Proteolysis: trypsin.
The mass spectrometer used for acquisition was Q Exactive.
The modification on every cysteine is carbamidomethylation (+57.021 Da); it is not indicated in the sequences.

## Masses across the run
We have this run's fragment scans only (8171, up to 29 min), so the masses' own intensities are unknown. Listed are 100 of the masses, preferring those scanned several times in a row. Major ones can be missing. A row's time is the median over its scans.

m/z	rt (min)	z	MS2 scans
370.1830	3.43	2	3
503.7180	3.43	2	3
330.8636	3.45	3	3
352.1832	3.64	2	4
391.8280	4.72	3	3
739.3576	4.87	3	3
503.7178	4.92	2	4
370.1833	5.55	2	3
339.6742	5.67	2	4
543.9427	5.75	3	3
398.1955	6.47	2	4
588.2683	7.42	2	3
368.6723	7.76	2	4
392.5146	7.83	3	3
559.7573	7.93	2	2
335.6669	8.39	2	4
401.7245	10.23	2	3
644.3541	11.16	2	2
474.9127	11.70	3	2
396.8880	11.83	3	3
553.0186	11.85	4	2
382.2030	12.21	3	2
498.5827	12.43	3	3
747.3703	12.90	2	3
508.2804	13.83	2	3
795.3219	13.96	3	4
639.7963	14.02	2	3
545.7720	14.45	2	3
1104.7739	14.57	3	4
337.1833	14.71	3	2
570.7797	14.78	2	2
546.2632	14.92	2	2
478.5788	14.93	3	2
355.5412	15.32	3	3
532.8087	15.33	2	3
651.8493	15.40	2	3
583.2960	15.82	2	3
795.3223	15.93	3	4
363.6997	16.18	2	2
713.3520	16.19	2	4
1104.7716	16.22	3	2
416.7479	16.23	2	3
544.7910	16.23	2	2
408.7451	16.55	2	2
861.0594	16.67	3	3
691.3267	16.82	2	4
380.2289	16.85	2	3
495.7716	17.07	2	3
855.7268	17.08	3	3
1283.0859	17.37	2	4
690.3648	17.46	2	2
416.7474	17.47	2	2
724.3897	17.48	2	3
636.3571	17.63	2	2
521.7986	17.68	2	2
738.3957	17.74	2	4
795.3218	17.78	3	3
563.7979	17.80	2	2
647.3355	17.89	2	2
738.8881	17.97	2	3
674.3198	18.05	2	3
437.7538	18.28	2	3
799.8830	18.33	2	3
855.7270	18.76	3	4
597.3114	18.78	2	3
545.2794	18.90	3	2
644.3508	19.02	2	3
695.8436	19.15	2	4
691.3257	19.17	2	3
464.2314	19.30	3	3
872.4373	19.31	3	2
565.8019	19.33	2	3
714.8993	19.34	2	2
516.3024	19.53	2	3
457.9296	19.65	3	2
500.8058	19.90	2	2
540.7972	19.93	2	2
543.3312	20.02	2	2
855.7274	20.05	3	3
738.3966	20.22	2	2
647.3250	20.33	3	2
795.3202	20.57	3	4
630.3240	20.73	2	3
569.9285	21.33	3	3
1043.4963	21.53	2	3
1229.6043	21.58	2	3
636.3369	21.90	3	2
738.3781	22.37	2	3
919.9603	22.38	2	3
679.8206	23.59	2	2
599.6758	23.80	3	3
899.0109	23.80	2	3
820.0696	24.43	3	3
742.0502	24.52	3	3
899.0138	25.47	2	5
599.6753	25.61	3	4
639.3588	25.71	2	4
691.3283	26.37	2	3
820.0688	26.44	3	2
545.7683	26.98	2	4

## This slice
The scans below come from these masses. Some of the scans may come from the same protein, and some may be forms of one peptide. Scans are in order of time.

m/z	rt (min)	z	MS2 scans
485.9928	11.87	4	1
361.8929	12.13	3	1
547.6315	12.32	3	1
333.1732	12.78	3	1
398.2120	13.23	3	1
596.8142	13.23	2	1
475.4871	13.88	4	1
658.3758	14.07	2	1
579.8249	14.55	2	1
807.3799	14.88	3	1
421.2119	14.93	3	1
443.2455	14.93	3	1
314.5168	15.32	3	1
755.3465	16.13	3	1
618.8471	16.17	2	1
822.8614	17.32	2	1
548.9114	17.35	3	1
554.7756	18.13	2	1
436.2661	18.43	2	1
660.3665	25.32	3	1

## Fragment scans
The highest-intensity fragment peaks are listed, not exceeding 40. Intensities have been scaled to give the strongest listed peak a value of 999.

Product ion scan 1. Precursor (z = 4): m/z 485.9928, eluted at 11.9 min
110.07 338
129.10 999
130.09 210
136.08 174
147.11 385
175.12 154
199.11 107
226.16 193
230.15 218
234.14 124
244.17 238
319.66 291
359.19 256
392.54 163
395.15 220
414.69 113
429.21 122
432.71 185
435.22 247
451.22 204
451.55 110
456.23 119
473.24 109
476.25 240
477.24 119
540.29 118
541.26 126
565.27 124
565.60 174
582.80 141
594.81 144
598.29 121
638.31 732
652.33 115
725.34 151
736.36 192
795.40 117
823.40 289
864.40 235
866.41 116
Rank 1: TKEPCHPKVPEPCHPK
How sure: 99%
Alternatives: n/a
Annotated peaks: [(129.10, "y1-H2O"), (638.31, "y5"), (147.11, "y1"), (110.07, "Imm-H"), (319.66, "y5++"), (359.19, "b3"), (435.22, "b11+++"), (244.17, "y2"), (864.40, "y7"), (395.15, "int(PCH)"), (230.15, "b2"), (130.09, "y1-NH3"), (226.16, "y2-H2O"), (432.71, "y7++"), (652.33, "b11++")]

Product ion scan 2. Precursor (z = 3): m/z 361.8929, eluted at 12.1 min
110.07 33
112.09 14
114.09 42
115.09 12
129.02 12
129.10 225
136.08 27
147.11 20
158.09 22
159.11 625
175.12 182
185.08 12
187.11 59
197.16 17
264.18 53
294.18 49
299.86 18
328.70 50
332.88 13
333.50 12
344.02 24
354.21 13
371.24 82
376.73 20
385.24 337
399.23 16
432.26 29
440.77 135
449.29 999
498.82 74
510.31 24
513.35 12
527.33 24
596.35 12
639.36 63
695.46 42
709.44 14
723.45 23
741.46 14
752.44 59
Rank 1: SVKLERPVR
How sure: 99%
Alternatives: n/a
Annotated peaks: [(449.29, "y7++"), (159.11, "a2"), (385.24, "y6++"), (175.12, "y1"), (440.77, "y7-NH3++"), (371.24, "y3"), (498.82, "y8++"), (639.36, "y5-NH3"), (187.11, "b2"), (752.44, "y6-NH3"), (264.18, "y4++"), (328.70, "y5++"), (510.31, "y4-NH3"), (527.33, "int(KLER)"), (158.09, "y1-NH3"), (376.73, "y6-NH3++"), (299.86, "y7+++"), (399.23, "int(LER)"), (112.09, "Imm-R-NH3"), (354.21, "y3-NH3"), (332.88, "y8+++")]

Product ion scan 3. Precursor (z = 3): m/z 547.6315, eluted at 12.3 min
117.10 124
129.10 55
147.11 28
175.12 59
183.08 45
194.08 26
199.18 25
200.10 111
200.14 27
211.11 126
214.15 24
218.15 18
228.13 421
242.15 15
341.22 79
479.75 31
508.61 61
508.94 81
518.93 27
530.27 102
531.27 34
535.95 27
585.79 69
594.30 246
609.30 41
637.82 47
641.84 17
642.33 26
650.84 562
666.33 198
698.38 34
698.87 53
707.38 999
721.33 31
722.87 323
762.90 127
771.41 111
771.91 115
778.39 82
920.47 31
Rank 1: VQIIQTSTNTSHRR
How sure: 99%
Alternatives: n/a
Annotated peaks: [(707.38, "y12++"), (650.84, "y11++"), (228.13, "b2"), (594.30, "y10++"), (762.90, "y13-NH3++"), (211.11, "b2-NH3"), (771.91, "y13++ isotope"), (771.41, "y13++"), (530.27, "y9++"), (341.22, "b3"), (175.12, "y1"), (698.87, "y12-NH3++"), (698.38, "y12-H2O++"), (479.75, "y8++"), (200.14, "a2"), (642.33, "y11-NH3++"), (214.15, "int(QI-CO)"), (641.84, "y11-H2O++"), (242.15, "int(QI)")]

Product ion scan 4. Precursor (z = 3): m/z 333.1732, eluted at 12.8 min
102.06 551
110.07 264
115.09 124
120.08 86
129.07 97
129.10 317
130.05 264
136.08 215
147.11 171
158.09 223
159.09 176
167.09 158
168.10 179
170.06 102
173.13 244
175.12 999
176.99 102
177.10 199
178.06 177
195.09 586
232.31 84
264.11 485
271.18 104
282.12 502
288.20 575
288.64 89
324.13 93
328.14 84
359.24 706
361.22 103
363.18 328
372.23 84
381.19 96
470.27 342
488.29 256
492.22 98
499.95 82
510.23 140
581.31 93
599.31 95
Rank 1: GHSVEEALR
How sure: 99%
Alternatives: n/a
Annotated peaks: [(175.12, "y1"), (359.24, "y3"), (195.09, "b2"), (288.20, "y2"), (102.06, "Imm-E"), (282.12, "b3"), (264.11, "b3-H2O"), (470.27, "y4-H2O"), (363.18, "b4-H2O"), (110.07, "Imm-H"), (488.29, "y4"), (158.09, "y1-NH3"), (167.09, "a2"), (510.23, "b5"), (271.18, "y2-NH3"), (492.22, "b5-H2O"), (381.19, "b4")]

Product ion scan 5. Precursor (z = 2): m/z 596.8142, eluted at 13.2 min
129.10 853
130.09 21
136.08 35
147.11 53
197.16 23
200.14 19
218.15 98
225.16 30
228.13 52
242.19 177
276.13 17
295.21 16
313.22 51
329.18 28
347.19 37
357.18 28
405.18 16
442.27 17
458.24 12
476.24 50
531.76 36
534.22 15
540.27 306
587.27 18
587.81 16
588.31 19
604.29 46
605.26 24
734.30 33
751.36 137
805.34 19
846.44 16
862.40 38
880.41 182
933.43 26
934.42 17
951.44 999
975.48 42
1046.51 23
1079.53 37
Rank 1: LKAEFQEEAK
How sure: 99%
Alternatives: n/a
Annotated peaks: [(951.44, "y8"), (129.10, "y1-H2O"), (540.27, "y9++"), (880.41, "y7"), (242.19, "b2"), (751.36, "y6"), (218.15, "y2"), (147.11, "y1"), (313.22, "b3"), (476.24, "y4"), (604.29, "y5"), (975.48, "b8"), (862.40, "y7-H2O"), (347.19, "y3"), (1079.53, "y9"), (531.76, "y9-NH3++"), (225.16, "b2-NH3"), (329.18, "y3-H2O"), (933.43, "y8-H2O"), (1046.51, "b9"), (130.09, "y1-NH3"), (588.31, "precursor-H2O++ isotope"), (200.14, "y2-H2O"), (587.27, "y5-NH3"), (442.27, "b4"), (934.42, "y8-NH3"), (276.13, "int(FQ)"), (846.44, "b7"), (295.21, "b3-H2O"), (587.81, "precursor-H2O++"), (405.18, "int(EFQ)"), (534.22, "int(EFQE)")]

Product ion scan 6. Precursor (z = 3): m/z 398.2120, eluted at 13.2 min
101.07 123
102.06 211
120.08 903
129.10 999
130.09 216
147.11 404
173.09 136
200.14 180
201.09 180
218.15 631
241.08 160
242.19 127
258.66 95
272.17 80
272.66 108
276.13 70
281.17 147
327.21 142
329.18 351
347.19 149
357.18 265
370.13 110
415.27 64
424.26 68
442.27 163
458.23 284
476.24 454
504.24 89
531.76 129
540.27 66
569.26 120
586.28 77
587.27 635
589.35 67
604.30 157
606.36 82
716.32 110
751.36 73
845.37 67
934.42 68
Same neutral mass as scan 5, at another charge and at about the same time. Shared peaks include that scan's b4, y1, y2, y3, y4, y5, y6 and y9++.
Rank 1: LKAEFQEEAK
How sure: 99%
Alternatives: n/a
Annotated peaks: [(129.10, "y1-H2O"), (120.08, "Imm-F"), (587.27, "y5-NH3"), (218.15, "y2"), (476.24, "y4"), (147.11, "y1"), (329.18, "y3-H2O"), (458.23, "y4-H2O"), (130.09, "y1-NH3"), (102.06, "Imm-E"), (201.09, "int(AE)"), (200.14, "y2-H2O"), (442.27, "b4"), (604.30, "y5"), (347.19, "y3"), (173.09, "int(AE-CO)"), (531.76, "y9-NH3++"), (242.19, "b2"), (101.07, "Imm-Q"), (586.28, "y5-H2O"), (751.36, "y6"), (276.13, "int(FQ)"), (934.42, "y8-NH3"), (424.26, "b4-H2O"), (540.27, "y9++")]

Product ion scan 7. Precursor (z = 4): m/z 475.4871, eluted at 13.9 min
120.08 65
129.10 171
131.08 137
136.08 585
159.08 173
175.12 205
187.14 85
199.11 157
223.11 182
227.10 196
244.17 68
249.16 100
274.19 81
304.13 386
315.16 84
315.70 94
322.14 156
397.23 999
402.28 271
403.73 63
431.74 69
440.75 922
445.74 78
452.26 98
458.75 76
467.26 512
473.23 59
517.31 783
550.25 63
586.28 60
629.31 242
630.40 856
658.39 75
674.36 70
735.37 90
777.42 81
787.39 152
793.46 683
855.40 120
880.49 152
Rank 1: VPEPCHPKVPEPCQPK
How sure: 90%
Alternatives: n/a
Annotated peaks: [(629.31, "y5"), (129.10, "y1-H2O"), (787.39, "y13++"), (855.40, "y7"), (315.16, "y5++"), (244.17, "y2"), (473.23, "b8++")]

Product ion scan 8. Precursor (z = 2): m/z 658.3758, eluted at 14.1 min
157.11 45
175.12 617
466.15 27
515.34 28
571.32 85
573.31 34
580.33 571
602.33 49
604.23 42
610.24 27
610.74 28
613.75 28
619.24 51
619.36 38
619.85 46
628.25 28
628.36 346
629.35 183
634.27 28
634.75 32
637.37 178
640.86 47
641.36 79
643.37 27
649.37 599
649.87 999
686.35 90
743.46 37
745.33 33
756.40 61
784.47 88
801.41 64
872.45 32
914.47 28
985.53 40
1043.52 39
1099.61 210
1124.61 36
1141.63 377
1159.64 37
Rank 1: RLSSEVEALRR
How sure: 99%
Alternatives: n/a
Annotated peaks: [(649.87, "precursor-NH3++"), (175.12, "y1"), (649.37, "precursor-H2O++"), (580.33, "y10++"), (1141.63, "b10"), (571.32, "b10++"), (801.41, "b7"), (157.11, "y1-H2O"), (985.53, "b9"), (1159.64, "y10"), (743.46, "y6"), (1124.61, "b10-NH3"), (573.31, "b5"), (872.45, "b8"), (515.34, "y4")]

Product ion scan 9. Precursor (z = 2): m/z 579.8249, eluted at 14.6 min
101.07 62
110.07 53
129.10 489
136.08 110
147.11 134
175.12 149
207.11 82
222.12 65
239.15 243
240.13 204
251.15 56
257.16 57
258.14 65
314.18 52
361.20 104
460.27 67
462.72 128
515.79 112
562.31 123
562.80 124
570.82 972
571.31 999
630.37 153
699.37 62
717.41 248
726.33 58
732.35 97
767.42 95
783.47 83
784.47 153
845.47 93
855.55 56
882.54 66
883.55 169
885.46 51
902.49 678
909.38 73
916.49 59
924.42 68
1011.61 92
Rank 1: QKGQSGLVWR
How sure: 99%
Alternatives: n/a
Annotated peaks: [(571.31, "precursor-NH3++"), (570.82, "precursor-H2O++"), (902.49, "y8"), (717.41, "y6"), (239.15, "b2-H2O"), (240.13, "b2-NH3"), (630.37, "y5"), (175.12, "y1"), (515.79, "y9++"), (361.20, "y2"), (845.47, "y7"), (460.27, "y3"), (258.14, "int(SGL)"), (101.07, "a1"), (699.37, "b7"), (257.16, "b2"), (314.18, "b3"), (885.46, "y8-NH3")]

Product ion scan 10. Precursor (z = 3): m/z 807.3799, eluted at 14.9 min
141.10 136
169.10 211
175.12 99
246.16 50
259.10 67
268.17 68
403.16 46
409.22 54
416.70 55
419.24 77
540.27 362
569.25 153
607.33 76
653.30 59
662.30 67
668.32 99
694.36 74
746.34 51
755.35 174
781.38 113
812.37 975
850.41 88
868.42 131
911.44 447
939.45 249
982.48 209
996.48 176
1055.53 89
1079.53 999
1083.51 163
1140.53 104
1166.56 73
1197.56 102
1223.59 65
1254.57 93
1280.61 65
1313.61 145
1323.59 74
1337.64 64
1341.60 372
Rank 1: RVYSTSSSAGSGGGSPAVGSVCYAR
How sure: 99%
Alternatives: n/a
Annotated peaks: [(1079.53, "y10"), (812.37, "y7"), (911.44, "y8"), (1341.60, "b15"), (540.27, "y10++"), (939.45, "b9"), (169.10, "int(PA)"), (982.48, "y9"), (996.48, "b10"), (755.35, "y6"), (1083.51, "b11"), (569.25, "y4"), (1313.61, "a15"), (141.10, "int(PA-CO)"), (868.42, "b8"), (781.38, "b7"), (1140.53, "b12"), (1197.56, "b13"), (668.32, "y5"), (175.12, "y1"), (1254.57, "b14"), (850.41, "b8-H2O"), (419.24, "b3"), (607.33, "b5"), (1323.59, "b15-H2O"), (694.36, "b6"), (1166.56, "y11"), (268.17, "int(PAV)"), (662.30, "b15-H2O++"), (259.10, "int(GSGG)"), (1280.61, "y13"), (1223.59, "y12"), (1337.64, "y14"), (409.22, "y3"), (746.34, "b17-H2O++"), (246.16, "y2")]

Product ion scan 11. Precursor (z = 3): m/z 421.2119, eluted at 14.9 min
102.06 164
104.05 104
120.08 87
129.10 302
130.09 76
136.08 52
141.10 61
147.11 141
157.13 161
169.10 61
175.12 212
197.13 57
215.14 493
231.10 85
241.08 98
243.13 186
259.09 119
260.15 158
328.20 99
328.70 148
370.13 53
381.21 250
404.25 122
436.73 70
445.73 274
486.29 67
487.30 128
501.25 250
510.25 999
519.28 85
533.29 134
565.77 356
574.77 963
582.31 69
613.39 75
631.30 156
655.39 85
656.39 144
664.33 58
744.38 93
Rank 1: LEEELEGMRR
How sure: 99%
Alternatives: n/a
Annotated peaks: [(510.25, "y8++"), (574.77, "y9++"), (215.14, "a2"), (565.77, "y9-H2O++"), (445.73, "y7++"), (501.25, "y8-H2O++"), (381.21, "y6++"), (175.12, "y1"), (243.13, "b2"), (102.06, "Imm-E"), (260.15, "y4++"), (631.30, "y5-NH3"), (259.09, "int(EE)"), (104.05, "Imm-M"), (241.08, "int(EE-H2O)"), (744.38, "y6-NH3"), (231.10, "int(EE-CO)"), (519.28, "y4"), (436.73, "y7-H2O++")]

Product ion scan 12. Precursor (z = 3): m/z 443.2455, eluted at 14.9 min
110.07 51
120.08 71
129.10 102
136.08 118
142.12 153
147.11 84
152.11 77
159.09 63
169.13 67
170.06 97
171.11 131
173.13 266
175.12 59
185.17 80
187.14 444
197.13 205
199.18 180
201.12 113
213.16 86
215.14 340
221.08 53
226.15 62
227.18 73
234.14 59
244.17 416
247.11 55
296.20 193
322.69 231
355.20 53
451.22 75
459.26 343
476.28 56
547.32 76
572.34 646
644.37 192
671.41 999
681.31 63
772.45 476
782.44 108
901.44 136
Rank 1: LLTVSSHNLESK
How sure: 90%
Alternatives: n/a
Annotated peaks: [(199.18, "a2"), (901.44, "y8"), (129.10, "y1-H2O"), (147.11, "y1"), (451.22, "y8++"), (227.18, "b2"), (234.14, "y2"), (110.07, "Imm-H")]
Apparently also in the isolation window: LTVLSQPK, charge 2, m/z 443.27; its peaks: b2 215.14, y2 244.17, y4 459.26, y5 572.34, y6 671.41, y7 772.45

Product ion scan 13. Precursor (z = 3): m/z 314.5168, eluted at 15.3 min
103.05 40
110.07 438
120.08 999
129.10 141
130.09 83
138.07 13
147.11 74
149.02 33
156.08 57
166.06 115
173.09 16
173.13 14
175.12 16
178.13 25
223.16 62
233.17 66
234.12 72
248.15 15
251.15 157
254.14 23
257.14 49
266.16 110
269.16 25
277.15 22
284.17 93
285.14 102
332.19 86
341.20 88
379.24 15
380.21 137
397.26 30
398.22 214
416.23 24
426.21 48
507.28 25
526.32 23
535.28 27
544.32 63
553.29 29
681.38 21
Rank 1: FIHFLHK
How sure: 99%
Alternatives: n/a
Annotated peaks: [(120.08, "Imm-F"), (110.07, "Imm-H"), (398.22, "b3"), (251.15, "int(IH)"), (129.10, "y1-H2O"), (380.21, "b3-H2O"), (266.16, "y2-H2O"), (285.14, "int(HF)"), (284.17, "y2"), (341.20, "y5++"), (130.09, "y1-NH3"), (147.11, "y1"), (233.17, "a2"), (544.32, "y4"), (223.16, "int(IH-CO)"), (257.14, "int(HF-CO)"), (397.26, "y3"), (535.28, "int(HFLH)"), (526.32, "y4-H2O"), (681.38, "y5"), (379.24, "y3-H2O")]

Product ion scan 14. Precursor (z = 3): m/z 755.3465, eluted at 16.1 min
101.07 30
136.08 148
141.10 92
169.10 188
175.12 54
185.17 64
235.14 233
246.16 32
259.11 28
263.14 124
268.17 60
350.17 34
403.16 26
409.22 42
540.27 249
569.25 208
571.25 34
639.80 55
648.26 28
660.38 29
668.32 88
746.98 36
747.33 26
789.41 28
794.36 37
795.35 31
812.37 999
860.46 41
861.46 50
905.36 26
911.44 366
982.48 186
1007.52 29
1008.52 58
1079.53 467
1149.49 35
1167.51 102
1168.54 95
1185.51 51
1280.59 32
Compared with scan 10, this peptide measures about 156.10 Da lighter. The peaks in common include that scan's y3, y4, y5, y7, y8, y9, y10 and y10++. Shifted by that mass: scan 10's b3 to 263.14 (b2 here), b15 to 1185.51 (b14 here).
Rank 1: VYSTSSSAGSGGGSPAVGSVCYAR
How sure: 99%
Alternatives: n/a
Annotated peaks: [(812.37, "y7"), (1079.53, "y10"), (911.44, "y8"), (540.27, "y10++"), (235.14, "a2"), (569.25, "y4"), (169.10, "int(PA)"), (982.48, "y9"), (136.08, "Imm-Y"), (263.14, "b2"), (141.10, "int(PA-CO)"), (668.32, "y5"), (268.17, "int(PAV)"), (175.12, "y1"), (1185.51, "b14"), (409.22, "y3"), (794.36, "y7-H2O"), (350.17, "b3"), (246.16, "y2"), (795.35, "y7-NH3"), (259.11, "int(GSGG)")]

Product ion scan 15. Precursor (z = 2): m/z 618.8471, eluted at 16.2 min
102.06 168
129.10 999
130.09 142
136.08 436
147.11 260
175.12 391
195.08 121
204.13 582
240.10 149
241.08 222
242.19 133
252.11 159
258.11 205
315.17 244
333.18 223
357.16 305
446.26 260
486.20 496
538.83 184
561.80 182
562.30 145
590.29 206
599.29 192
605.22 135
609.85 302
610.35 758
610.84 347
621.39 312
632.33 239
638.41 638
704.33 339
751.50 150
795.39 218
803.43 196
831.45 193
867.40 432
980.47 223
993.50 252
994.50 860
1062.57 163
Rank 1: CPVEIPPIRR
How sure: 98%
Alternatives: n/a
Annotated peaks: [(638.41, "y5"), (486.20, "b4"), (175.12, "y1"), (621.39, "y5-NH3"), (357.16, "b3"), (609.85, "precursor-H2O++"), (599.29, "b5"), (538.83, "y9++"), (102.06, "Imm-E"), (1062.57, "b9"), (751.50, "y6")]

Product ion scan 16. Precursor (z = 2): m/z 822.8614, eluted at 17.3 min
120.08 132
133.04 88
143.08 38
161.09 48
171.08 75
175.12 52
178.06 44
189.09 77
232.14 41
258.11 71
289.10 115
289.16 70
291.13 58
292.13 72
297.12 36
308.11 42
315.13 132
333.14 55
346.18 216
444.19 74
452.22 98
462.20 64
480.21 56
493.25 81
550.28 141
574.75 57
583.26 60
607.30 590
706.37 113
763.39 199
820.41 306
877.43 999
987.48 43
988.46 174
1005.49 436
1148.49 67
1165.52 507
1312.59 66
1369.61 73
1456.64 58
Rank 1: STSGFCQGGGVGGFGGGR
How sure: 99%
Alternatives: n/a
Annotated peaks: [(877.43, "y11"), (607.30, "y7"), (1165.52, "y13"), (1005.49, "y12"), (820.41, "y10"), (346.18, "y4"), (763.39, "y9"), (988.46, "y12-NH3"), (550.28, "y6"), (120.08, "Imm-F"), (315.13, "b4-H2O"), (289.10, "int(CQ)"), (706.37, "y8"), (452.22, "a5"), (133.04, "Imm-C(cam)"), (493.25, "y5"), (189.09, "b2"), (171.08, "b2-H2O"), (1369.61, "y15"), (292.13, "int(SGF)"), (258.11, "b3-H2O"), (289.16, "y3"), (1148.49, "y13-NH3"), (1312.59, "y14"), (462.20, "b5-H2O"), (583.26, "y13++"), (1456.64, "y16"), (574.75, "y13-NH3++"), (480.21, "b5"), (333.14, "b4"), (175.12, "y1"), (161.09, "a2"), (308.11, "int(FC)"), (232.14, "y2")]

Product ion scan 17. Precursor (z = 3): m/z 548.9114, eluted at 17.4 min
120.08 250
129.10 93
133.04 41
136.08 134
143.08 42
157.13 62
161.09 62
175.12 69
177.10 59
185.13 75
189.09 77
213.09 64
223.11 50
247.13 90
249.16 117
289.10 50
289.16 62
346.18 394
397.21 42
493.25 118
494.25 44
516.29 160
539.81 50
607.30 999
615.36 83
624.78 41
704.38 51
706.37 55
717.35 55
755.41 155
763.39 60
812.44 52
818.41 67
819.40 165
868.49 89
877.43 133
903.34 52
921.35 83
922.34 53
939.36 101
Same neutral mass as scan 16, in a different charge state and at about the same time. The peaks in common include scan 16's y1, y3, y4, y5, y7, y8, y9 and y11.
Rank 1: STSGFCQGGGVGGFGGGR
How sure: 99%
Alternatives: n/a
Annotated peaks: [(607.30, "y7"), (346.18, "y4"), (120.08, "Imm-F"), (877.43, "y11"), (493.25, "y5"), (939.36, "b10"), (247.13, "y5++"), (921.35, "b10-H2O"), (189.09, "b2"), (175.12, "y1"), (289.16, "y3"), (161.09, "a2"), (763.39, "y9"), (706.37, "y8"), (922.34, "b10-NH3"), (289.10, "int(CQ)"), (133.04, "Imm-C(cam)")]

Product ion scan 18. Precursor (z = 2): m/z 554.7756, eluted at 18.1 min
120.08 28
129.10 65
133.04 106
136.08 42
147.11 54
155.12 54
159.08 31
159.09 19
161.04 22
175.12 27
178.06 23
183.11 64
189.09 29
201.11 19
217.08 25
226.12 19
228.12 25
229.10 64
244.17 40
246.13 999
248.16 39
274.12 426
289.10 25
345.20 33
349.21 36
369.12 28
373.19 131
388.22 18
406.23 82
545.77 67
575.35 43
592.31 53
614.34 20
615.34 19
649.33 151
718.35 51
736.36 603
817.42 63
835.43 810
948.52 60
Rank 1: CLVSGWGTTK
How sure: 99%
Alternatives: n/a
Annotated peaks: [(246.13, "a2"), (835.43, "y8"), (736.36, "y7"), (274.12, "b2"), (649.33, "y6"), (373.19, "b3"), (133.04, "a1"), (406.23, "y4"), (545.77, "precursor-H2O++"), (129.10, "y1-H2O"), (817.42, "y8-H2O"), (948.52, "y9"), (147.11, "y1"), (592.31, "y5"), (718.35, "y7-H2O"), (248.16, "y2"), (349.21, "y3"), (345.20, "a3"), (159.08, "int(GT)"), (159.09, "Imm-W"), (388.22, "y4-H2O")]

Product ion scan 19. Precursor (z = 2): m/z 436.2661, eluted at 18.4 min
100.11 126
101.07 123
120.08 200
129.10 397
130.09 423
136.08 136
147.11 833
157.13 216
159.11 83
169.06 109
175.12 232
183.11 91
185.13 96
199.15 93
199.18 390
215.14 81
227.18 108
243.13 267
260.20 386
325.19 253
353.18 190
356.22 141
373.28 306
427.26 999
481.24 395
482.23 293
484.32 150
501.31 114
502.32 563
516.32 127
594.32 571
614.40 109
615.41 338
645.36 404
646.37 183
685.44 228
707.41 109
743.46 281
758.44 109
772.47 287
Rank 1: QGALELIK
How sure: 98%
Alternatives: n/a
Annotated peaks: [(427.26, "precursor-H2O++"), (147.11, "y1"), (594.32, "b6-H2O"), (502.32, "y4"), (130.09, "y1-NH3"), (129.10, "y1-H2O"), (481.24, "b5-H2O"), (199.18, "int(LI-CO)"), (260.20, "y2"), (615.41, "y5"), (373.28, "y3"), (482.23, "b5-NH3"), (243.13, "int(LE)"), (157.13, "int(AL-CO)"), (353.18, "b4-NH3"), (484.32, "y4-H2O"), (356.22, "int(LEL)"), (101.07, "a1"), (707.41, "b7-H2O"), (169.06, "b2-NH3"), (227.18, "int(LI)"), (185.13, "int(AL)"), (215.14, "int(LE-CO)")]

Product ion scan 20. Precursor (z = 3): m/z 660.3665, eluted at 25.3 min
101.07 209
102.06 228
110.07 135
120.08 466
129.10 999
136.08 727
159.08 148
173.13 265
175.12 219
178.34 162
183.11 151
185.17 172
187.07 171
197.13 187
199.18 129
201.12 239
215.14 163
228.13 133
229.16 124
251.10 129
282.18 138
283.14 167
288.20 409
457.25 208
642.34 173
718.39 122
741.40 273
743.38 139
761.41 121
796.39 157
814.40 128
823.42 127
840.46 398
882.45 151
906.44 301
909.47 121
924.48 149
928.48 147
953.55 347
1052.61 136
Rank 1: DAINAETVLVLVNAVYFK
How sure: 90%
Alternatives: n/a
Annotated peaks: [(129.10, "y1-H2O"), (136.08, "Imm-Y"), (120.08, "Imm-F"), (840.46, "y7"), (953.55, "y8"), (741.40, "y6"), (102.06, "Imm-E"), (457.25, "y3"), (187.07, "b2"), (796.39, "b8-H2O"), (159.08, "a2"), (1052.61, "y9"), (814.40, "b8"), (909.47, "b9-H2O")]

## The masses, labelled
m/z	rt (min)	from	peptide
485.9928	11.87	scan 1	TKEPCHPKVPEPCHPK
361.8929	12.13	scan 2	SVKLERPVR
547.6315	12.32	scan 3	VQIIQTSTNTSHRR
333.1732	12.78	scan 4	GHSVEEALR
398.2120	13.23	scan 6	LKAEFQEEAK
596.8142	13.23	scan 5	LKAEFQEEAK
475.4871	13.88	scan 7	VPEPCHPKVPEPCQPK
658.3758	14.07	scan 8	RLSSEVEALRR
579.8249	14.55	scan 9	QKGQSGLVWR
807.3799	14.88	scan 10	RVYSTSSSAGSGGGSPAVGSVCYAR
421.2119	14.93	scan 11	LEEELEGMRR
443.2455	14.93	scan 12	LLTVSSHNLESK
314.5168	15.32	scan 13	FIHFLHK
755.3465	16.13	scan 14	VYSTSSSAGSGGGSPAVGSVCYAR
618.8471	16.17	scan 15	CPVEIPPIRR
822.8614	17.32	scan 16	STSGFCQGGGVGGFGGGR
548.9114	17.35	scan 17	STSGFCQGGGVGGFGGGR
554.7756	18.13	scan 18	CLVSGWGTTK
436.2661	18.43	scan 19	QGALELIK
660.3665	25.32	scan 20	DAINAETVLVLVNAVYFK